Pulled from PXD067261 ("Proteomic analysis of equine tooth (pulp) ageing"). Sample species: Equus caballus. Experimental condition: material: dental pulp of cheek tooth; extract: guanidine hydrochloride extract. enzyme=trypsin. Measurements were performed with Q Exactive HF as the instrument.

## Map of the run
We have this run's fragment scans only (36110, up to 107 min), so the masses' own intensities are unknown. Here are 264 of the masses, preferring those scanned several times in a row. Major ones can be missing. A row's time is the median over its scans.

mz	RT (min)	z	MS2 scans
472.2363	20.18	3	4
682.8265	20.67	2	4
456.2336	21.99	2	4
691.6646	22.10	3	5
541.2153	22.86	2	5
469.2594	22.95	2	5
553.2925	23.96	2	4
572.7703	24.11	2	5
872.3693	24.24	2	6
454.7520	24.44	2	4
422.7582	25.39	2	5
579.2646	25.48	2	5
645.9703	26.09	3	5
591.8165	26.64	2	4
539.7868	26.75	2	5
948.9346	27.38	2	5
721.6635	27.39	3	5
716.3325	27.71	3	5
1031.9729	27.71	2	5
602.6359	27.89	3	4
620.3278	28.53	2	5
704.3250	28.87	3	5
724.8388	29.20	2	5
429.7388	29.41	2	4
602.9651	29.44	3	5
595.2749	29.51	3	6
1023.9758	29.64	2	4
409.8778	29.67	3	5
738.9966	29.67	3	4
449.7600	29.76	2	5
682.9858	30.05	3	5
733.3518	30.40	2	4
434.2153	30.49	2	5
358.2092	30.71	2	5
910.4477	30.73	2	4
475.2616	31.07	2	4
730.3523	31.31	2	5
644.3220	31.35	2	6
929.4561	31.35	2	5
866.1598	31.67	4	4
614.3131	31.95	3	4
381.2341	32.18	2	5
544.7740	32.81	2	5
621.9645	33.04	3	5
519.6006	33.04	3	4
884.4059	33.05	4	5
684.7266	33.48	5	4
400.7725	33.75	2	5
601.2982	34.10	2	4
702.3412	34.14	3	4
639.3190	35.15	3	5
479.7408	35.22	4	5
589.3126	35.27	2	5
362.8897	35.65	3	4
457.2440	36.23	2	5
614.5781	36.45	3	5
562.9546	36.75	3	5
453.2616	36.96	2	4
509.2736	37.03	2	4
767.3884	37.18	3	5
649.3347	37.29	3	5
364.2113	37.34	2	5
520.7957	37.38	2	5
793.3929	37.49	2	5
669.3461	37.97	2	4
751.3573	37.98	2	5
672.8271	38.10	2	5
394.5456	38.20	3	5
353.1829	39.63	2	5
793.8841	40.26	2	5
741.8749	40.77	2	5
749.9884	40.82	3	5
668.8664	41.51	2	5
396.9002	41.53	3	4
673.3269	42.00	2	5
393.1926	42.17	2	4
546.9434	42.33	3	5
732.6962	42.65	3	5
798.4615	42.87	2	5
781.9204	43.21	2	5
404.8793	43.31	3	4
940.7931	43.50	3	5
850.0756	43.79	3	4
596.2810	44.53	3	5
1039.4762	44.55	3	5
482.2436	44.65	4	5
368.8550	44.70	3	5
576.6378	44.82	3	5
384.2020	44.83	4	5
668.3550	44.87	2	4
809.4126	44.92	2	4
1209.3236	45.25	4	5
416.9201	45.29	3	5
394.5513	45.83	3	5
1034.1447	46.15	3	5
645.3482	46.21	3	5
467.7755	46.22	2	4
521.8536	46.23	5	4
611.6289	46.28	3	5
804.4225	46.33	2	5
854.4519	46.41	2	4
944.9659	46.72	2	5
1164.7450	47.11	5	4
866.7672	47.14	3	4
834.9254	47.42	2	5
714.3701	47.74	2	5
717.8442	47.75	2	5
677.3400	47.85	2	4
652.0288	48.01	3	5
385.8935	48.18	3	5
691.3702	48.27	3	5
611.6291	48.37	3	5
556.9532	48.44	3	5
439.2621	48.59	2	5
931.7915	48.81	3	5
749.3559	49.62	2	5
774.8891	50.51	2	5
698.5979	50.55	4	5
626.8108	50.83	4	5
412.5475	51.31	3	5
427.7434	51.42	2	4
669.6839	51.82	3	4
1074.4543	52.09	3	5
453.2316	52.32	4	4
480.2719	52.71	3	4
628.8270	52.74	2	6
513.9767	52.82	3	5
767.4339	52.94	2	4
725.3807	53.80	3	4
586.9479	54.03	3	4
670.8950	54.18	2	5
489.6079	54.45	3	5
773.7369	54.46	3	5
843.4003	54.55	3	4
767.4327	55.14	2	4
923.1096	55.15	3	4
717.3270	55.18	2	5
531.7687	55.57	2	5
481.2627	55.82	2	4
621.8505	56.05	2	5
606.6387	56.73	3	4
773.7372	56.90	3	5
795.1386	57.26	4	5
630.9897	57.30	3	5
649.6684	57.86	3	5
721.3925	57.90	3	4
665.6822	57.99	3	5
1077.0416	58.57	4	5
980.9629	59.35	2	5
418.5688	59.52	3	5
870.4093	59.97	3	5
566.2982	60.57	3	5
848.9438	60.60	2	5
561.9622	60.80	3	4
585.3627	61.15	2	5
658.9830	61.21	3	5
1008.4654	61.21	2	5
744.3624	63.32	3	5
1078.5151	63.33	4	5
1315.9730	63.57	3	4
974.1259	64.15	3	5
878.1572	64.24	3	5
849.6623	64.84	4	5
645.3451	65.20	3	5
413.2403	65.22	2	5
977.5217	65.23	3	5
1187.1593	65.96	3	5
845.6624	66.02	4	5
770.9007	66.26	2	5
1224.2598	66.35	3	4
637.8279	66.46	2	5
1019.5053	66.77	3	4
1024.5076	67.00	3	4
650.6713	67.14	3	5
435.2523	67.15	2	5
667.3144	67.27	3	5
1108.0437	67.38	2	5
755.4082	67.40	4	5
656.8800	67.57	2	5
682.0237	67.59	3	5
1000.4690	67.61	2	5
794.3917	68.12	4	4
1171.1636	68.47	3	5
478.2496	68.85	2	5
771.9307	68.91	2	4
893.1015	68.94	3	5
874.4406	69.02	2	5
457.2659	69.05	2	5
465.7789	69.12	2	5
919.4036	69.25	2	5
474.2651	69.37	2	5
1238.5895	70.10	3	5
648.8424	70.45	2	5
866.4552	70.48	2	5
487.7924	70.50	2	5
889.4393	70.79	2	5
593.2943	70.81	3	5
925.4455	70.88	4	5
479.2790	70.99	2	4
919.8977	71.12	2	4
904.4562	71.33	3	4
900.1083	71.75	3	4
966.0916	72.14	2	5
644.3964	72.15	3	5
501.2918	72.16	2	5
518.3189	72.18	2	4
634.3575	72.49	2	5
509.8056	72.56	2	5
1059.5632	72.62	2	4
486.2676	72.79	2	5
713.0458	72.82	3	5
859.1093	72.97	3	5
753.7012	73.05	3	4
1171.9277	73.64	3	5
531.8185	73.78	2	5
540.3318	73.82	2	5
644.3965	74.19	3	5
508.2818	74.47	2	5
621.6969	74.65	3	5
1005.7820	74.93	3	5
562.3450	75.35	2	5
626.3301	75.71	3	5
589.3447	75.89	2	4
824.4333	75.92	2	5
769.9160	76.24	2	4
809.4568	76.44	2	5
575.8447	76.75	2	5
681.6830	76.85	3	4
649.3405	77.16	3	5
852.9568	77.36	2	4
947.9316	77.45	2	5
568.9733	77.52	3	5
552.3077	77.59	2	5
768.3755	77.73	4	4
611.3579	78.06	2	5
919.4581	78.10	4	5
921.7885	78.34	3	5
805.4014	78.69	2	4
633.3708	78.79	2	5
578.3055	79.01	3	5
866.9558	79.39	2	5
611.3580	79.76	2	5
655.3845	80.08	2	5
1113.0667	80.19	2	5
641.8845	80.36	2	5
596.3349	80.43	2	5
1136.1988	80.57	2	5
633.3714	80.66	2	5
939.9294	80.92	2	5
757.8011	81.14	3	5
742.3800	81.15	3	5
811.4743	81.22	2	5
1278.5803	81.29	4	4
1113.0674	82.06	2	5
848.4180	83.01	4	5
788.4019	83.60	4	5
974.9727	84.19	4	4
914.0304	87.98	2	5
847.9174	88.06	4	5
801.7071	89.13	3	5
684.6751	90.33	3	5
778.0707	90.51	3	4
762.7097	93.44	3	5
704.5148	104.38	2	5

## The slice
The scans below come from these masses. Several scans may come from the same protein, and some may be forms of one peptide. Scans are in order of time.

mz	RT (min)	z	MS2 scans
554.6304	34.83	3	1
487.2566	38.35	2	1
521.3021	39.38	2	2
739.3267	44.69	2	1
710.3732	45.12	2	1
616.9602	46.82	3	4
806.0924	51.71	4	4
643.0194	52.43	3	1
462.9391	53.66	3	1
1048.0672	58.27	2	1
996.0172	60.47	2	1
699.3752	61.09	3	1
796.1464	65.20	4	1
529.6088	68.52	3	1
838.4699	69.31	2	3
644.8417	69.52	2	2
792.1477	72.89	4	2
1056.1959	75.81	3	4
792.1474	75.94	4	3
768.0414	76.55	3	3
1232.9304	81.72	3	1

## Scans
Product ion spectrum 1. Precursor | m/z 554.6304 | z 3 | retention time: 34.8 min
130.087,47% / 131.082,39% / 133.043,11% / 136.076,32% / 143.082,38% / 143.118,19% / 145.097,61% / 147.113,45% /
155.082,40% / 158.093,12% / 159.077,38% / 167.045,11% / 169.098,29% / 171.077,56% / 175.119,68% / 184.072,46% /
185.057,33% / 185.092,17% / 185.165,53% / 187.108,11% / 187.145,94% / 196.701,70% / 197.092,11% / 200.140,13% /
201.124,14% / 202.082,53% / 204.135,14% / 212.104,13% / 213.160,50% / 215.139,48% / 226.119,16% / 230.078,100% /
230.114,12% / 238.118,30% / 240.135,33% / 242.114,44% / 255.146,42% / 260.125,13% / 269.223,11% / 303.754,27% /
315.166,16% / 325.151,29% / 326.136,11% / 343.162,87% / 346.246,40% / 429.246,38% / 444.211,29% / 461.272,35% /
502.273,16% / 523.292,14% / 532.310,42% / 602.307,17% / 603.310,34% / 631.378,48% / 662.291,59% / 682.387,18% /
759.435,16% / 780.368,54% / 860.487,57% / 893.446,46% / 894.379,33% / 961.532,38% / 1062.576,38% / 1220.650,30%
Assignment: NDLVSATTTQVADAKK [99%]
Assignments: y1-NH3 at 130.087, y1 at 147.113, a2 at 202.082, b2 at 230.078, internal SAT-H2O at 242.114, internal SAT at 260.125, a3 at 315.166, b3-H2O at 325.151, b3-NH3 at 326.136, b3 at 343.162, y3 at 346.246, y4 at 461.272, y5 at 532.310, y6 at 631.378, y7 at 759.435, y8 at 860.487, y9 at 961.532, y10 at 1062.576, y12 at 1220.650

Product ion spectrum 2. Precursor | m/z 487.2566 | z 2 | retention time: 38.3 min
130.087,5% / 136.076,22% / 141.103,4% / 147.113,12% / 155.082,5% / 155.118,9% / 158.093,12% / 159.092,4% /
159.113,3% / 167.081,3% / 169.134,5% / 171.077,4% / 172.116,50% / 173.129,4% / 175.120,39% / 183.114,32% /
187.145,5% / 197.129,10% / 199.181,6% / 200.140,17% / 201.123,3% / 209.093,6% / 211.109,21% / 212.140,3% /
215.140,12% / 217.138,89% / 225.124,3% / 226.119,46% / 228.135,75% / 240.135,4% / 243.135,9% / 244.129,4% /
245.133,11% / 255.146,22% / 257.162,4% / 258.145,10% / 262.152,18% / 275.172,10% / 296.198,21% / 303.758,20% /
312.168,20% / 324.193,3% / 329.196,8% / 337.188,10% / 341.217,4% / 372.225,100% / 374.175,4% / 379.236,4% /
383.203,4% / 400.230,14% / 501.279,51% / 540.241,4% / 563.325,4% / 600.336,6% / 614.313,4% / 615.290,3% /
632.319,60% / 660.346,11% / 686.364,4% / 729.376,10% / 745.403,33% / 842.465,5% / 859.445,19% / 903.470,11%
Assignment: MLELDPQK [99%]
Assignments: y1-NH3 at 130.087, y1 at 147.113, a2 at 217.138, y4^2 at 244.129, b2 at 245.133, y2-H2O at 257.162, y2-NH3 at 258.145, y2 at 275.172, y3 at 372.225, b3 at 374.175, y5 at 600.336, y6 at 729.376, y7 at 842.465
Another precursor seems to contribute: LNIMTAGPR (2+), giving y1 at 175.120, b2 at 228.135, y3 at 329.196, b3 at 341.217, y4 at 400.230, y5 at 501.279, y6 at 632.319, y7 at 745.403, y8 at 859.445

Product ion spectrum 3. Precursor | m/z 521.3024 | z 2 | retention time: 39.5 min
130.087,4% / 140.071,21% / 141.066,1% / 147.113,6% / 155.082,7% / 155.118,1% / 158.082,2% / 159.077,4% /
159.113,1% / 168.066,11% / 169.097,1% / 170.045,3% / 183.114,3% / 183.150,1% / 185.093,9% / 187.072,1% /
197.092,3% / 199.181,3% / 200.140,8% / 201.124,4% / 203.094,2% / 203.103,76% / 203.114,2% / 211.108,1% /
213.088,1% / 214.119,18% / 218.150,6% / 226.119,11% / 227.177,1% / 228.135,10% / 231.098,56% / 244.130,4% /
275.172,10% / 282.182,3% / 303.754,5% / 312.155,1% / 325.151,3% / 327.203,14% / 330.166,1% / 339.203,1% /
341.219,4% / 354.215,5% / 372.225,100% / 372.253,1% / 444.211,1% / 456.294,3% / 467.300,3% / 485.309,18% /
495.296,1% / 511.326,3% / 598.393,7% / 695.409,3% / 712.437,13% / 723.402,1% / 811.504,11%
Assignment: TEVNILPGAK [99%]
Assignments: y1-NH3 at 130.087, y1 at 147.113, internal PG at 155.082, internal IL-CO at 199.181, y2-H2O at 200.140, y2-NH3 at 201.124, a2 at 203.103, b2-H2O at 213.088, internal VN at 214.119, y2 at 218.150, internal PGA at 226.119, internal IL at 227.177, internal NI at 228.135, b2 at 231.098, y3 at 275.172, b3-H2O at 312.155, internal VNI at 327.203, b3 at 330.166, internal LPGA at 339.203, internal NIL at 341.219, y4-H2O at 354.215, y4 at 372.225, b4 at 444.211, y5 at 485.309, y6 at 598.393, y7-NH3 at 695.409, y7 at 712.437, y8 at 811.504

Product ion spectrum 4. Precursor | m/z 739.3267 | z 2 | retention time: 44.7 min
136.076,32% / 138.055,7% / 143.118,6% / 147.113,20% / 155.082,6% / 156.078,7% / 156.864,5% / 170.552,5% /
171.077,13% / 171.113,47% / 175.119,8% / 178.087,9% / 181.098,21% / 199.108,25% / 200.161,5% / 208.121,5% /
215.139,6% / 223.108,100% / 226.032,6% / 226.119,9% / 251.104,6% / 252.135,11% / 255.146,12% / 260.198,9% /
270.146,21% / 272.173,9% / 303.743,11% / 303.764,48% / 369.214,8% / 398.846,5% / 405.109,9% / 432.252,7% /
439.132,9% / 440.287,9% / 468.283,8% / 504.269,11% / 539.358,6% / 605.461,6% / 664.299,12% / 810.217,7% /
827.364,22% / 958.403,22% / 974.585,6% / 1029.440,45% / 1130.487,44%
Assignment: SYPTAMYC[Carbamidomethyl]DELK [90%]
Assignments: imm. Y at 136.076, y1 at 147.113, internal PT-CO at 171.113, internal PT-H2O at 181.098, internal PT at 199.108, a2 at 223.108, b2 at 251.104, internal PTA-H2O at 252.135, y2 at 260.198, internal PTA at 270.146, internal C[Carbamidomethyl]DE at 405.109, internal YC[Carbamidomethyl]D at 439.132, y4 at 504.269, y5 at 664.299, y6 at 827.364, y7 at 958.403, y8 at 1029.440, y9 at 1130.487

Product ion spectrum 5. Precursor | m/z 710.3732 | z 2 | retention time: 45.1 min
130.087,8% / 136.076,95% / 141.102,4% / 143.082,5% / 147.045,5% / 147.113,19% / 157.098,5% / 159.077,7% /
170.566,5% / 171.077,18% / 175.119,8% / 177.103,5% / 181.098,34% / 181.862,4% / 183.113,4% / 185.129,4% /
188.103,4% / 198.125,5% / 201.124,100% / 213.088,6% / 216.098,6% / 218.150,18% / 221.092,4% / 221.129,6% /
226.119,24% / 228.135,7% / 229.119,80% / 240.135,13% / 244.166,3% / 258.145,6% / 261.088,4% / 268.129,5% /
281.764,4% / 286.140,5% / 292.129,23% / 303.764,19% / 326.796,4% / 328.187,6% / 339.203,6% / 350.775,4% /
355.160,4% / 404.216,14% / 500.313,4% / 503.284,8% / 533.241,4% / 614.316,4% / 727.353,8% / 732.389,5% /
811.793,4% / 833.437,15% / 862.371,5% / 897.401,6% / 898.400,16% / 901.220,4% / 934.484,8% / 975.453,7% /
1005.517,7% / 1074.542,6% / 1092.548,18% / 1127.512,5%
Assignment: DLVSATTTQVADAK [99%]
Assignments: y1-NH3 at 130.087, y1 at 147.113, internal SA at 159.077, a2 at 201.124, y2 at 218.150, internal QV at 228.135, b2 at 229.119, internal VSA-H2O at 240.135, internal VSA at 258.145, internal VAD at 286.140, b3 at 328.187, y4 at 404.216, y5 at 503.284, y6-NH3 at 614.316, y7 at 732.389, y8 at 833.437, y9 at 934.484, y10 at 1005.517, y11-H2O at 1074.542, y11 at 1092.548

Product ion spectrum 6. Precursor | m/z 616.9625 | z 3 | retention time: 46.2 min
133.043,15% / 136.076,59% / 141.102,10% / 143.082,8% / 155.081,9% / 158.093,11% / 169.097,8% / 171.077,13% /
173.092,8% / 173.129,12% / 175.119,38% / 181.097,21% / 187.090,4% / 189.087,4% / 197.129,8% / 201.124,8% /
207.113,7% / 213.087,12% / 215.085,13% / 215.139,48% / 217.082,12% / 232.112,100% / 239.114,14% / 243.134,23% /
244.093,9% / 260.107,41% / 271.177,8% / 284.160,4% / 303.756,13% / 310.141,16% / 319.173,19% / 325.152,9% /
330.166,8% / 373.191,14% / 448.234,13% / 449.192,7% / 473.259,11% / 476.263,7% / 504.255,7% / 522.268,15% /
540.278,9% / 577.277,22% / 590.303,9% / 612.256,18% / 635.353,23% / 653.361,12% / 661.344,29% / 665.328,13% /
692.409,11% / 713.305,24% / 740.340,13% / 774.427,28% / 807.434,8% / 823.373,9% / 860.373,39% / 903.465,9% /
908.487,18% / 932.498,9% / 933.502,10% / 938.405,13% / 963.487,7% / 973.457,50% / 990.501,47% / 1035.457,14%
Assignment: LTHTSLPPDM[Oxidation]YEC[Carbamidomethyl]LR [99%]
Assignments: imm. C(cam) at 133.043, imm. Y at 136.076, y1-NH3 at 158.093, y1 at 175.119, b2-H2O at 197.129, b2 at 215.139, y2-NH3 at 271.177, internal PPD at 310.141, y3 at 448.234, b5-H2O at 522.268, b5 at 540.278, y4 at 577.277, b6-H2O at 635.353, b6 at 653.361, y5 at 740.340, y6-CH4SO at 823.373, y7-CH4SO at 938.405, y8-CH4SO at 1035.457
Another precursor seems to contribute: C[Carbamidomethyl]VLFTYGGC[Carbamidomethyl]R (2+), giving b2 at 260.107, b3 at 373.191, y4 at 449.192, y5 at 612.256, y6 at 713.305, y7 at 860.373, y8 at 973.457

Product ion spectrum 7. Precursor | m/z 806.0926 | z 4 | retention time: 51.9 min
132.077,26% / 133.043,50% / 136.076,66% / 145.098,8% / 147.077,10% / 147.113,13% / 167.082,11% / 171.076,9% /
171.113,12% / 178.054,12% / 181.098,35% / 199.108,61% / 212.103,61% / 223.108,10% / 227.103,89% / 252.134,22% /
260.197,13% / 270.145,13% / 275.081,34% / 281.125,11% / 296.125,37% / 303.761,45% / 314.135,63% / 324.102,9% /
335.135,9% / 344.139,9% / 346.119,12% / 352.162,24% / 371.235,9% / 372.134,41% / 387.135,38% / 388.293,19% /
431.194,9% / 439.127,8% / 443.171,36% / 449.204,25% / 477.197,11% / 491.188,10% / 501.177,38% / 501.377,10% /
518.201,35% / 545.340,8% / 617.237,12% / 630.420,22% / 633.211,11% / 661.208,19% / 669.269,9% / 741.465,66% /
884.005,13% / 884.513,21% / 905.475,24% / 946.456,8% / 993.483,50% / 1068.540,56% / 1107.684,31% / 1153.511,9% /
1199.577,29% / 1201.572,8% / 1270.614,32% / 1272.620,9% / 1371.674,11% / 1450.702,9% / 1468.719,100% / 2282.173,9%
Assignment: SSPNC[Carbamidomethyl]APEC[Carbamidomethyl]NC[Carbamidomethyl]PESYPTAMYC[Carbamidomethyl]DELKLK [90%]
Assignments: imm. C(cam) at 133.043, imm. Y at 136.076, a2 at 147.077, y1 at 147.113, internal PTA-H2O at 252.134, y2 at 260.197, internal PTA at 270.145, internal PES-H2O at 296.125, internal PES at 314.135, internal NC[Carbamidomethyl]A at 346.119, internal PNC[Carbamidomethyl] at 372.134, internal PEC[Carbamidomethyl] at 387.135, y3 at 388.293, internal YC[Carbamidomethyl]D at 439.127, internal PNC[Carbamidomethyl]A at 443.171, internal SYPT at 449.204, internal PESY at 477.197, internal PEC[Carbamidomethyl]N at 501.177, y4 at 501.377, b6 at 617.237, y5 at 630.420, internal PEC[Carbamidomethyl]NC[Carbamidomethyl] at 661.208, internal PNC[Carbamidomethyl]APE at 669.269, y7 at 905.475, y8 at 1068.540, y9 at 1199.577, y10 at 1270.614, y11 at 1371.674, y12-H2O at 1450.702, y12 at 1468.719

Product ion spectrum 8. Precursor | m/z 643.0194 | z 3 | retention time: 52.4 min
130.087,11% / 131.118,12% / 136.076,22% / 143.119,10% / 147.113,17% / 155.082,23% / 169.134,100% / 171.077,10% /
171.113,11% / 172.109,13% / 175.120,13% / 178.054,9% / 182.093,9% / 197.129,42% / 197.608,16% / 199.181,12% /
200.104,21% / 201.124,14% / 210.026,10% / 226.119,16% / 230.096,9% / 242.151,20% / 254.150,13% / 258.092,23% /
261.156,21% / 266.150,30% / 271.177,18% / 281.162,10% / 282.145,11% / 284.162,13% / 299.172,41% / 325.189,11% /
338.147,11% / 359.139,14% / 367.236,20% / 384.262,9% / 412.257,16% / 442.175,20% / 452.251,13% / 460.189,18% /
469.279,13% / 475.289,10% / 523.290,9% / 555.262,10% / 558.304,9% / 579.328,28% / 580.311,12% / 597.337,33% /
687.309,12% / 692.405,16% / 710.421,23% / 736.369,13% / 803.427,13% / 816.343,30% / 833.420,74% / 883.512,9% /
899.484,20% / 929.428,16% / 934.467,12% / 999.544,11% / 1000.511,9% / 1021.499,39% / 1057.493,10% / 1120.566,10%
Assignment: QAVLGAGLPVSTPC[Carbamidomethyl]TTINK [99%]
Assignments: y1-NH3 at 130.087, internal AV-CO at 143.119, y1 at 147.113, internal PV-CO at 169.134, internal AV at 171.113, a2 at 172.109, b2-H2O at 182.093, internal PV at 197.129, b2 at 200.104, internal PC[Carbamidomethyl]-CO at 230.096, internal LGA at 242.151, internal PC[Carbamidomethyl] at 258.092, y2 at 261.156, internal PVS-H2O at 266.150, a3 at 271.177, b3-H2O at 281.162, b3-NH3 at 282.145, internal PVS at 284.162, b3 at 299.172, internal TPC[Carbamidomethyl] at 359.139, internal GLPV at 367.236, a4 at 384.262, b4 at 412.257, b5-NH3 at 452.251, internal TPC[Carbamidomethyl]T at 460.189, b5 at 469.279, y4 at 475.289, b6-NH3 at 523.290, b7-H2O at 579.328, b7-NH3 at 580.311, b7 at 597.337, b8-H2O at 692.405, b8 at 710.421, y6 at 736.369, y7 at 833.420, y8 at 934.467, y9 at 1021.499, y10 at 1120.566

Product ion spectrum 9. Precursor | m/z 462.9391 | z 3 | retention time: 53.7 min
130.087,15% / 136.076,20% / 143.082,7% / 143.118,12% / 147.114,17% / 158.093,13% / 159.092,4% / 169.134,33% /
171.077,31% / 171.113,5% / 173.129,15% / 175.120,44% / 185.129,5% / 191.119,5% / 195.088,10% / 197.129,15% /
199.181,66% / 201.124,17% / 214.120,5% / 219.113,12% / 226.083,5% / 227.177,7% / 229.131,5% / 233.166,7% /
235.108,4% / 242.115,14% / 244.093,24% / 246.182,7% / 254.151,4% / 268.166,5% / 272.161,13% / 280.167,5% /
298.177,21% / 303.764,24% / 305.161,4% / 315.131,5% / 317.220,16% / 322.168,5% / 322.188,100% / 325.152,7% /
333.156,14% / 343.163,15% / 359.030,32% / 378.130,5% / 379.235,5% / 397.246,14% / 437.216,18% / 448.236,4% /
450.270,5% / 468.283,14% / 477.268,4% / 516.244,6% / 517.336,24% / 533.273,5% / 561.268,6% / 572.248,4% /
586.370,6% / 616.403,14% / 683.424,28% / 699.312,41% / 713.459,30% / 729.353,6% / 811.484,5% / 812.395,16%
Assignment: FANEVIPVTVAVK [99%]
Assignments: y1-NH3 at 130.087, y1 at 147.114, a2 at 191.119, b2 at 219.113, y2 at 246.182, a3 at 305.161, y3 at 317.220, b3 at 333.156, y5 at 517.336, a5 at 533.273, b5 at 561.268, y6 at 616.403, y7 at 713.459

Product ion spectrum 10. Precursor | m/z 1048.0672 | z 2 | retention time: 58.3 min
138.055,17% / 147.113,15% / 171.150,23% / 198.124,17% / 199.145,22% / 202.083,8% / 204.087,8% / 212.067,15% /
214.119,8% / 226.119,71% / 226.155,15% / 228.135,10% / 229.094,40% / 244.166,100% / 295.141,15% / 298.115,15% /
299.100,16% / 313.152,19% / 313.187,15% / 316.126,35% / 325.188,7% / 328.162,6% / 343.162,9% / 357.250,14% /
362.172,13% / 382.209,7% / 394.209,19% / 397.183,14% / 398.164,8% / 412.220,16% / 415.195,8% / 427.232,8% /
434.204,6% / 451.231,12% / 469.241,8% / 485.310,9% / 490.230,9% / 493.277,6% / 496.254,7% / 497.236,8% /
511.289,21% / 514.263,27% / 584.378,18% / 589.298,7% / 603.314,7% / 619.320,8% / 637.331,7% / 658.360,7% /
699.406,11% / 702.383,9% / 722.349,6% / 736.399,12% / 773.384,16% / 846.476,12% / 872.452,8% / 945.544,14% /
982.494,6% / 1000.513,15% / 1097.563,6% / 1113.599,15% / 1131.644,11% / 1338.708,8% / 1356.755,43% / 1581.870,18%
Assignment: VVNNSPQPQSVVFDVQIPK [99%]
Assignments: y1 at 147.113, a2 at 171.150, b2 at 199.145, y2-H2O at 226.155, y2 at 244.166, internal SPQ-H2O at 295.141, internal NNS-H2O at 298.115, internal SPQ at 313.152, b3 at 313.187, internal NNS at 316.126, internal VNN at 328.162, internal DVQ at 343.162, y3 at 357.250, internal VFD at 362.172, internal PQSV at 412.220, internal VNNS at 415.195, b4 at 427.232, internal PQPQ at 451.231, y4 at 485.310, internal FDVQ at 490.230, b5-H2O at 496.254, b5-NH3 at 497.236, internal PQSVV at 511.289, b5 at 514.263, y5 at 584.378, internal PQPQSV at 637.331, internal PQSVVF at 658.360, y6 at 699.406, b7-NH3 at 722.349, y7 at 846.476, y8 at 945.544, y10 at 1131.644, y12 at 1356.755, y14 at 1581.870

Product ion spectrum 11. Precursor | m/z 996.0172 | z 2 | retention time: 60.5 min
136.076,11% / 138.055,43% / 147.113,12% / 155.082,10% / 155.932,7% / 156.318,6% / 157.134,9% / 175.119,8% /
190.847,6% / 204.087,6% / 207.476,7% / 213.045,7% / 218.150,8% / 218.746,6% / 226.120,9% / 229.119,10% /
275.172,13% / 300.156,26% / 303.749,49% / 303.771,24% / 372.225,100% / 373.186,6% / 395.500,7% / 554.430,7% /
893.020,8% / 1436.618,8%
Relative to scan 3, the neutral mass is about 949.43 Da heavier. Shared peaks include that scan's y1, y2, y3 and y4.
Assignment: ALDMEDFKTEVNILPGAK [90%]
Assignments: y1 at 147.113, internal PG at 155.082, a2 at 157.134, y2 at 218.150, internal PGA at 226.120, internal LD at 229.119, y3 at 275.172, b3 at 300.156, y4 at 372.225

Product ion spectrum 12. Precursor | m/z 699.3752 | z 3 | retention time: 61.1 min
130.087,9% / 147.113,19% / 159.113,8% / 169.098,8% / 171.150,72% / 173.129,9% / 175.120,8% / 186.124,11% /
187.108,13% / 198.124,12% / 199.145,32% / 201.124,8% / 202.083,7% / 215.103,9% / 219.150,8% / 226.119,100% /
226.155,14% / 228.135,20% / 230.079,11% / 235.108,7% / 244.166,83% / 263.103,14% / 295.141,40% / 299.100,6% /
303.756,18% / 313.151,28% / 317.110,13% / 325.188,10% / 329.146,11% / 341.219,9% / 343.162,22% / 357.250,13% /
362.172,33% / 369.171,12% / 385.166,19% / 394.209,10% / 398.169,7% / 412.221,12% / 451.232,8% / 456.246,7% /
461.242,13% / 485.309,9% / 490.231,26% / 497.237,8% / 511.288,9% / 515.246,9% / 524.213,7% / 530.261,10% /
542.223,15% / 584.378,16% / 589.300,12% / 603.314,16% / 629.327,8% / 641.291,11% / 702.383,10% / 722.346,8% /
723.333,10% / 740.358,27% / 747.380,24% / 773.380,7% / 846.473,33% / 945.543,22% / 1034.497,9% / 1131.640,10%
Against scan 10, this peptide measures about 0.98 Da heavier. Recurring here: that scan's y1, y2, y3, y4, y5, y7, y8 and y10. Moved by the same mass: that scan's b5 to 515.246.
Assignment: VVNN[Deamidated]SPQPQSVVFDVQIPK [50%]; alternatively VVN[Deamidated]NSPQPQSVVFDVQIPK [45%]
Assignments (top candidate): y1-NH3 at 130.087, y1 at 147.113, a2 at 171.150, b2 at 199.145, y2-H2O at 226.155, y2 at 244.166, internal SPQ-H2O at 295.141, internal NN[Deamidated]S-H2O at 299.100, internal SPQ at 313.151, internal NN[Deamidated]S at 317.110, internal VNN[Deamidated] at 329.146, internal VQI at 341.219, internal DVQ at 343.162, y3 at 357.250, internal VFD at 362.172, internal PQSV at 412.221, internal PQPQ at 451.232, internal DVQI at 456.246, internal VVFD at 461.242, y4 at 485.309, internal FDVQ at 490.231, b5-H2O at 497.237, internal PQSVV at 511.288, b5 at 515.246, y5 at 584.378, b7-H2O at 722.346, b7-NH3 at 723.333, b7 at 740.358, y7 at 846.473, y8 at 945.543, b10-H2O at 1034.497, y10 at 1131.640

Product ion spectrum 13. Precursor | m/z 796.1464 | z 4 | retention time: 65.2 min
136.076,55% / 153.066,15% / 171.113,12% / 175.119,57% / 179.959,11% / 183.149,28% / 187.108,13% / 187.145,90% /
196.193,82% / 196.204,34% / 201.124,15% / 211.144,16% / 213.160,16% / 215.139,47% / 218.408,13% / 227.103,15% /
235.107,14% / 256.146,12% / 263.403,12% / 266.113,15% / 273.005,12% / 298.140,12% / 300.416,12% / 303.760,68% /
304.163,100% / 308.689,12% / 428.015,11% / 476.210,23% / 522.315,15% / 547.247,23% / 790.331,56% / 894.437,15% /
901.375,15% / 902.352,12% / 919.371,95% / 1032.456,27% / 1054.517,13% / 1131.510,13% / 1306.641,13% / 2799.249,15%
Assignment: TILQM[Oxidation]SLDHHIVTPLTSM[Oxidation]VIENEAGDER [90%]
Assignments: y1 at 175.119, internal PL-CO at 183.149, a2 at 187.145, internal SL at 201.124, internal PL at 211.144, internal IV at 213.160, b2 at 215.139, y2 at 304.163, y4 at 476.210, y5 at 547.247, y7 at 790.331, y8-H2O at 901.375, y8-NH3 at 902.352, y8 at 919.371, y9 at 1032.456

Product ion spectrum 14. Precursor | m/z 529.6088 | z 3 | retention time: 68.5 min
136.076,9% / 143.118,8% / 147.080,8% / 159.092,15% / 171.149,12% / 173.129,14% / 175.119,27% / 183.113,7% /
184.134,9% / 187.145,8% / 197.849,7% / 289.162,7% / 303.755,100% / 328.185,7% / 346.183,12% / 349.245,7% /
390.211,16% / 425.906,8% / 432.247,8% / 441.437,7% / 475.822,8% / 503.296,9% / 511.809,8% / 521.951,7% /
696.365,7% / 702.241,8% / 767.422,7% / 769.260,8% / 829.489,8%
Assignment: unknown

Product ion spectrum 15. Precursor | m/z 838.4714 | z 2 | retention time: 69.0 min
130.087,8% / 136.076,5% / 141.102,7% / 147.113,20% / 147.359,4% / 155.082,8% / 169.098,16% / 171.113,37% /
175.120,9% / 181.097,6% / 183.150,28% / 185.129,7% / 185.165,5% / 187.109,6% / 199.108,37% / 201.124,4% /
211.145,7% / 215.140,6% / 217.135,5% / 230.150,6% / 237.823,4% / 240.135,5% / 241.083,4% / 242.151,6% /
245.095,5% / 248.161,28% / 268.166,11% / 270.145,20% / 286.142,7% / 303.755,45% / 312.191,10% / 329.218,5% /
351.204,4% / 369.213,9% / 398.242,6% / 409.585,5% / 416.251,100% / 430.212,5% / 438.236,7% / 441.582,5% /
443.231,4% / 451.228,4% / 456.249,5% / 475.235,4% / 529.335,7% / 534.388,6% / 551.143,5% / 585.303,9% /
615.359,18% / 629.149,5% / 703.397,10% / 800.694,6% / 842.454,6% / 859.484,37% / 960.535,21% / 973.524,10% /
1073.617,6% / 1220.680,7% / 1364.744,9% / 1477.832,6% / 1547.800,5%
Assignment: TPIGSFLGSLSSLPATK [99%]
Assignments: y1-NH3 at 130.087, internal PA-CO at 141.102, y1 at 147.113, internal PA at 169.098, a2 at 171.113, b2-H2O at 181.097, internal PI-CO at 183.150, b2 at 199.108, internal SL at 201.124, internal PI at 211.145, y2-H2O at 230.150, y2 at 248.161, internal PIG at 268.166, internal PAT at 270.145, b3 at 312.191, b4-H2O at 351.204, b4 at 369.213, y4-H2O at 398.242, y4 at 416.251, b5-H2O at 438.236, b5 at 456.249, y5 at 529.335, b6-H2O at 585.303, y7 at 703.397, b9-H2O at 842.454, y10 at 960.535, b10 at 973.524, y11 at 1073.617, y12 at 1220.680, y14 at 1364.744, y15 at 1477.832

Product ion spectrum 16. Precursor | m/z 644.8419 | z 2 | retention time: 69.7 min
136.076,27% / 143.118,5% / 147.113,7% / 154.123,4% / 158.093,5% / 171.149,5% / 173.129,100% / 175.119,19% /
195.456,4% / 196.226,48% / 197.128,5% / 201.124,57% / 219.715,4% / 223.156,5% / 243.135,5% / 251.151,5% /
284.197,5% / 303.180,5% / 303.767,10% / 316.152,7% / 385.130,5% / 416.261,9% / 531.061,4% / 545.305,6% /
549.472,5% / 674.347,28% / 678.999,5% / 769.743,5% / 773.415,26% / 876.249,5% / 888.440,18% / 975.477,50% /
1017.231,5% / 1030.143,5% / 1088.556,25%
Assignment: SLLSDVEELAGR [99%]
Assignments: y1-NH3 at 158.093, a2 at 173.129, y1 at 175.119, b2 at 201.124, internal EL at 243.135, y3 at 303.180, internal LSD at 316.152, y4 at 416.261, y5 at 545.305, y6 at 674.347, y7 at 773.415, y8 at 888.440, y9 at 975.477, y10 at 1088.556

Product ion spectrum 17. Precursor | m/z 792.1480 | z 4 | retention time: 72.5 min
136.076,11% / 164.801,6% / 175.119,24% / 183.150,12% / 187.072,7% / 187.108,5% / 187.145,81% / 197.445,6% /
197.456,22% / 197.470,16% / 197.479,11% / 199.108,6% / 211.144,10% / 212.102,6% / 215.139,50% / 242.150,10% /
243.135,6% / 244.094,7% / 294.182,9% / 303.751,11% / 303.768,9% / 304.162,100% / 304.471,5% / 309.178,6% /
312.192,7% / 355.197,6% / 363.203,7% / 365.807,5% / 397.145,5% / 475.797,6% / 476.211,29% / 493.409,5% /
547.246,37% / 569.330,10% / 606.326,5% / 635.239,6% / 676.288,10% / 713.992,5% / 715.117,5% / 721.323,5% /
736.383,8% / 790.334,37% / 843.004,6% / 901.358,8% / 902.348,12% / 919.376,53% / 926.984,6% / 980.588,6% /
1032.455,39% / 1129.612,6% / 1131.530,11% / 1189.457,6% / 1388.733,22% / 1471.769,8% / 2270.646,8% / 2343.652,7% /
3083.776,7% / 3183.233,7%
Against scan 13, the neutral mass is about 15.99 Da lighter. The peaks in common include scan 13's b2, y1, y2, y4, y5, y7, y8 and y9.
Assignment: TILQMSLDHHIVTPLTSM[Oxidation]VIENEAGDER [90%]
Assignments: y1 at 175.119, internal PL-CO at 183.150, a2 at 187.145, internal TP at 199.108, internal PL at 211.144, b2 at 215.139, internal LQ at 242.150, internal IE at 243.135, internal EN at 244.094, internal TPL-H2O at 294.182, y2 at 304.162, internal TPL at 312.192, y4 at 476.211, y5 at 547.246, y6 at 676.288, y7 at 790.334, y8-H2O at 901.358, y8-NH3 at 902.348, y8 at 919.376, y9 at 1032.455, y10 at 1131.530, b12 at 1388.733, b13-H2O at 1471.769

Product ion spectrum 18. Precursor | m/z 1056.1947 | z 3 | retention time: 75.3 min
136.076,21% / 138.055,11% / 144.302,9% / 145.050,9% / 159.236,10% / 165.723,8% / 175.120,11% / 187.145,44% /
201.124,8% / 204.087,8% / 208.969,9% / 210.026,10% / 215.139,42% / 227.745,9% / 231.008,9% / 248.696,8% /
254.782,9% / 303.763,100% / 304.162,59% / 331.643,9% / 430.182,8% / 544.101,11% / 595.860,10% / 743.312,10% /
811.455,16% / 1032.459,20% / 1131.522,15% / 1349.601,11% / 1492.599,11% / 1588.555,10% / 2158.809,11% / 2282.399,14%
Assignment: TILQM[Oxidation]SLDHHIVTPLTSMVIENEAGDER via the M+1 peak [40%]; alternatively TILQMSLDHHIVTP[Oxidation]LTSMVIENEAGDER via the M+1 peak [15%]; alternatively something else [45%]
Assignments (top candidate): y1 at 175.120, a2 at 187.145, b2 at 215.139, y2 at 304.162, y9 at 1032.459, y10 at 1131.522, y12 at 1349.601

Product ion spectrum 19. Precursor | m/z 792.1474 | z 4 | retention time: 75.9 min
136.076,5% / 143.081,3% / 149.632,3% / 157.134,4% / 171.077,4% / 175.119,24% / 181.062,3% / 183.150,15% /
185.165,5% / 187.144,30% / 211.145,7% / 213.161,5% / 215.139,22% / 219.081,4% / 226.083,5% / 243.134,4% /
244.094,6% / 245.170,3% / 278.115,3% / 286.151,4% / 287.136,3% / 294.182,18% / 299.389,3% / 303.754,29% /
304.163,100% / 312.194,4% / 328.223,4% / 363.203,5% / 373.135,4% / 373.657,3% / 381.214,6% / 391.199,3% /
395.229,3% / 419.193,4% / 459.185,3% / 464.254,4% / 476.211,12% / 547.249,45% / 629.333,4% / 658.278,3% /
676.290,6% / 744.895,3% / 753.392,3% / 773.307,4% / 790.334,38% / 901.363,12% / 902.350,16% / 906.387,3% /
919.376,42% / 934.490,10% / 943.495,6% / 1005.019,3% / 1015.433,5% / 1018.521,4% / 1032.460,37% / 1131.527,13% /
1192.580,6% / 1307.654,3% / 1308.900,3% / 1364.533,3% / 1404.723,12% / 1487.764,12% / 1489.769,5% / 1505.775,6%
Same precursor as scan 17, but 3 min later. A modification may sit on another residue here, which would move the fragments between the two sites. Recurring here: scan 17's y2, y4, y5, y6, y7, y8, y9 and y10.
Assignment: TILQM[Oxidation]SLDHHIVTPLTSMVIENEAGDER [98%]
Assignments: y1 at 175.119, internal PL-CO at 183.150, internal IV-CO at 185.165, a2 at 187.144, internal PL at 211.145, internal IV at 213.161, b2 at 215.139, internal SM at 219.081, internal EN-H2O at 226.083, internal IE at 243.134, internal EN at 244.094, y2-H2O at 286.151, y2-NH3 at 287.136, internal TPL-H2O at 294.182, y2 at 304.163, internal TPL at 312.194, b3 at 328.223, internal ENE at 373.135, y3 at 419.193, y4-NH3 at 459.185, y4 at 476.211, y5 at 547.249, internal PLTSMV at 629.333, y6-H2O at 658.278, y6 at 676.290, b13^2 at 753.392, y7-NH3 at 773.307, y7 at 790.334, y8-H2O at 901.363, y8-NH3 at 902.350, y8 at 919.376, b17-H2O^2 at 943.495, y9-NH3 at 1015.433, y9 at 1032.460, y10 at 1131.527, b10 at 1192.580, b12 at 1404.723, b13-H2O at 1487.764, b13 at 1505.775

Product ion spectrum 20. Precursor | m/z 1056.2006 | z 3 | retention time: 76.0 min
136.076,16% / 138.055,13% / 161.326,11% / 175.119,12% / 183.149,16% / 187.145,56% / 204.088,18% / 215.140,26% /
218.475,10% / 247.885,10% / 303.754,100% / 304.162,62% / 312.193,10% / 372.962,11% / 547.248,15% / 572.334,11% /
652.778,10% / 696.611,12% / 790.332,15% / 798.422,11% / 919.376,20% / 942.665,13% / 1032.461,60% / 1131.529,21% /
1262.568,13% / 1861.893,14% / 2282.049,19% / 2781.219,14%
Assignment: TILQM[Oxidation]SLDHHIVTPLTSMVIENEAGDER via the M+1 peak [60%]; alternatively TILQMSLDHHIVTP[Oxidation]LTSMVIENEAGDER via the M+1 peak [25%]; alternatively something else [15%]
Assignments (top candidate): y1 at 175.119, a2 at 187.145, b2 at 215.140, y2 at 304.162, internal TPL at 312.193, y5 at 547.248, y7 at 790.332, y8 at 919.376, y9 at 1032.461, y10 at 1131.529, y11 at 1262.568

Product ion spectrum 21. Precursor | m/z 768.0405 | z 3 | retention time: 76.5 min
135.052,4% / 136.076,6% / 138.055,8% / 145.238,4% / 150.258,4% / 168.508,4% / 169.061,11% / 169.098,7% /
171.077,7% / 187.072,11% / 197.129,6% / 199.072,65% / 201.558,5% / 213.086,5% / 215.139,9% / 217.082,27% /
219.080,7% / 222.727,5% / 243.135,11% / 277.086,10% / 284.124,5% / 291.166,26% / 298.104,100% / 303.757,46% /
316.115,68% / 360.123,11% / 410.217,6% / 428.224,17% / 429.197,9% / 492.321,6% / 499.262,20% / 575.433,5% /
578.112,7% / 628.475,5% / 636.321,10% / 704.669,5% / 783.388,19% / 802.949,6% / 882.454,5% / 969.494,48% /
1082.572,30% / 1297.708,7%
Assignment: [Acetyl]-GSELETAM[Oxidation]ETLISVFHAHSGK [99%]
Assignments: b2-H2O at 169.061, b2 at 187.072, internal TL-H2O at 197.129, internal SE-H2O at 199.072, internal TL at 215.139, internal SE at 217.082, internal AM[Oxidation] at 219.080, internal EL at 243.135, internal M[Oxidation]E at 277.086, y3 at 291.166, b3-H2O at 298.104, b3 at 316.115, y4-H2O at 410.217, y4 at 428.224, b4 at 429.197, y5 at 499.262, y6 at 636.321, y7 at 783.388, y8 at 882.454, y9 at 969.494, y10 at 1082.572

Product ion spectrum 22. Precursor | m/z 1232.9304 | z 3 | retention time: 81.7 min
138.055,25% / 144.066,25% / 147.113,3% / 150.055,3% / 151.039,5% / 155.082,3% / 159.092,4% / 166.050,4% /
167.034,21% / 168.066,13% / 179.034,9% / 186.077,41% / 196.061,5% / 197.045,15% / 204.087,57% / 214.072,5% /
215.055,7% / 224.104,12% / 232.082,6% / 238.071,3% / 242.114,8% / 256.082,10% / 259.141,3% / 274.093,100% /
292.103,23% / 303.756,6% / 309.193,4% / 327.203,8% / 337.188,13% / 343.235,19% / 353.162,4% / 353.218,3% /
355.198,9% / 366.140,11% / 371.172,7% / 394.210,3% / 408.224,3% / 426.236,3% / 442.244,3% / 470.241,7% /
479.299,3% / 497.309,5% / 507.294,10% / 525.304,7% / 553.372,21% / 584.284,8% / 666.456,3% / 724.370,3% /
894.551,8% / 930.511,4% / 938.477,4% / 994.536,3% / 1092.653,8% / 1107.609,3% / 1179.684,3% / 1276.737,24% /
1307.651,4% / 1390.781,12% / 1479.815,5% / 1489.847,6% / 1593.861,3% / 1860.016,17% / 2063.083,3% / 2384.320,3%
Assignment: VAPGSIPSWVNPSPTPMIPLPVK and O-linked sugar of composition HexNAc2Hex2NeuAc2 (+1312.455 Da), position not fixed by the fragments [90%]
Assignments: HexNAc fragment oxonium at 138.055, HexNAc fragment oxonium at 144.066, y1 at 147.113, internal PG at 155.082, imm. W at 159.092, HexNAc-2H2O oxonium at 168.066, HexNAc-H2O oxonium at 186.077, HexNAc oxonium at 204.087, internal PGS-H2O at 224.104, internal PGS at 242.114, NeuAc-H2O oxonium at 274.093, NeuAc oxonium at 292.103, y3 at 343.235, internal PSW-H2O at 353.162, internal PGSI at 355.198, HexHexNAc oxonium at 366.140, internal PSW at 371.172, b5-H2O at 394.210, internal PSWV at 470.241, a6 at 497.309, b6-H2O at 507.294, b6 at 525.304, y5 at 553.372, internal PSWVN at 584.284, y6 at 666.456, y8 at 894.551, y17^2 at 930.511, b10 at 994.536, y10 at 1092.653, y21^2 at 1107.609, y11 at 1179.684, y12 at 1276.737, y13 at 1390.781, y14 at 1489.847, y17 at 1860.016, Y0 at 2384.320

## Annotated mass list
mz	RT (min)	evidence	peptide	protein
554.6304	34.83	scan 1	NDLVSATTTQVADAKK	ITIH2
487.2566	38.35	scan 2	MLELDPQK	ACAT1
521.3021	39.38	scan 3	TEVNILPGAK	ITIH2
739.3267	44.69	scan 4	SYPTAMYC[Carbamidomethyl]DELK	LUM
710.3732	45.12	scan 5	DLVSATTTQVADAK	ITIH2
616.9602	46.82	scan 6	LTHTSLPPDM[Oxidation]YEC[Carbamidomethyl]LR	LUM
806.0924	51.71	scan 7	SSPNC[Carbamidomethyl]APEC[Carbamidomethyl]NC[Carbamidomethyl]PESYPTAMYC[Carbamidomethyl]DELKLK	LUM
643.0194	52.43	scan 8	QAVLGAGLPVSTPC[Carbamidomethyl]TTINK	ACAT1
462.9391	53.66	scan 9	FANEVIPVTVAVK	ACAT1
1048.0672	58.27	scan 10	VVNNSPQPQSVVFDVQIPK	ITIH2
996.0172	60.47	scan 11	ALDMEDFKTEVNILPGAK	ITIH2
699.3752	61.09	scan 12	VVNN[Deamidated]SPQPQSVVFDVQIPK (site uncertain)	ITIH2
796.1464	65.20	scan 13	TILQM[Oxidation]SLDHHIVTPLTSM[Oxidation]VIENEAGDER	ITIH2
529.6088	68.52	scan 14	unknown	-
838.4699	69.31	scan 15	TPIGSFLGSLSSLPATK	ACAT1
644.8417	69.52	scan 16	SLLSDVEELAGR	LAMA4
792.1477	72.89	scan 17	TILQMSLDHHIVTPLTSM[Oxidation]VIENEAGDER	ITIH2
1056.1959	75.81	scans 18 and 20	TILQM[Oxidation]SLDHHIVTPLTSMVIENEAGDER via the M+1 peak (site uncertain)	ITIH2
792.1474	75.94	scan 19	TILQM[Oxidation]SLDHHIVTPLTSMVIENEAGDER	ITIH2
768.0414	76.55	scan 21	[Acetyl]-GSELETAM[Oxidation]ETLISVFHAHSGK	S100A1
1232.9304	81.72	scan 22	VAPGSIPSWVNPSPTPMIPLPVK + O-linked sugar of composition HexNAc2Hex2NeuAc2 (+1312.455 Da) (site open)	ITIH2

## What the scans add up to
- Scans 1, 3, 5, 10, 11, 12, 13, 17, 19, 20 and 22: 7 peptides of Inter-alpha-trypsin inhibitor heavy chain 2 (ITIH2, F7DAF6). These scans cover residues 94-112, 159-176, 360-375, 611-638 and 661-683 of its 946 residues. Scan 18 may belong here too.
- Scans 2, 8, 9 and 15: 4 peptides of Acetyl-CoA acetyltransferase, mitochondrial (ACAT1, F7CE45). These scans cover residues 50-66, 106-124, 231-243 and 366-373 of its 427 residues.
- Scans 4, 6 and 7: 3 peptides of Lumican (LUM, A0A9L0T021). These scans cover residues 49-75 and 332-346 of its 354 residues.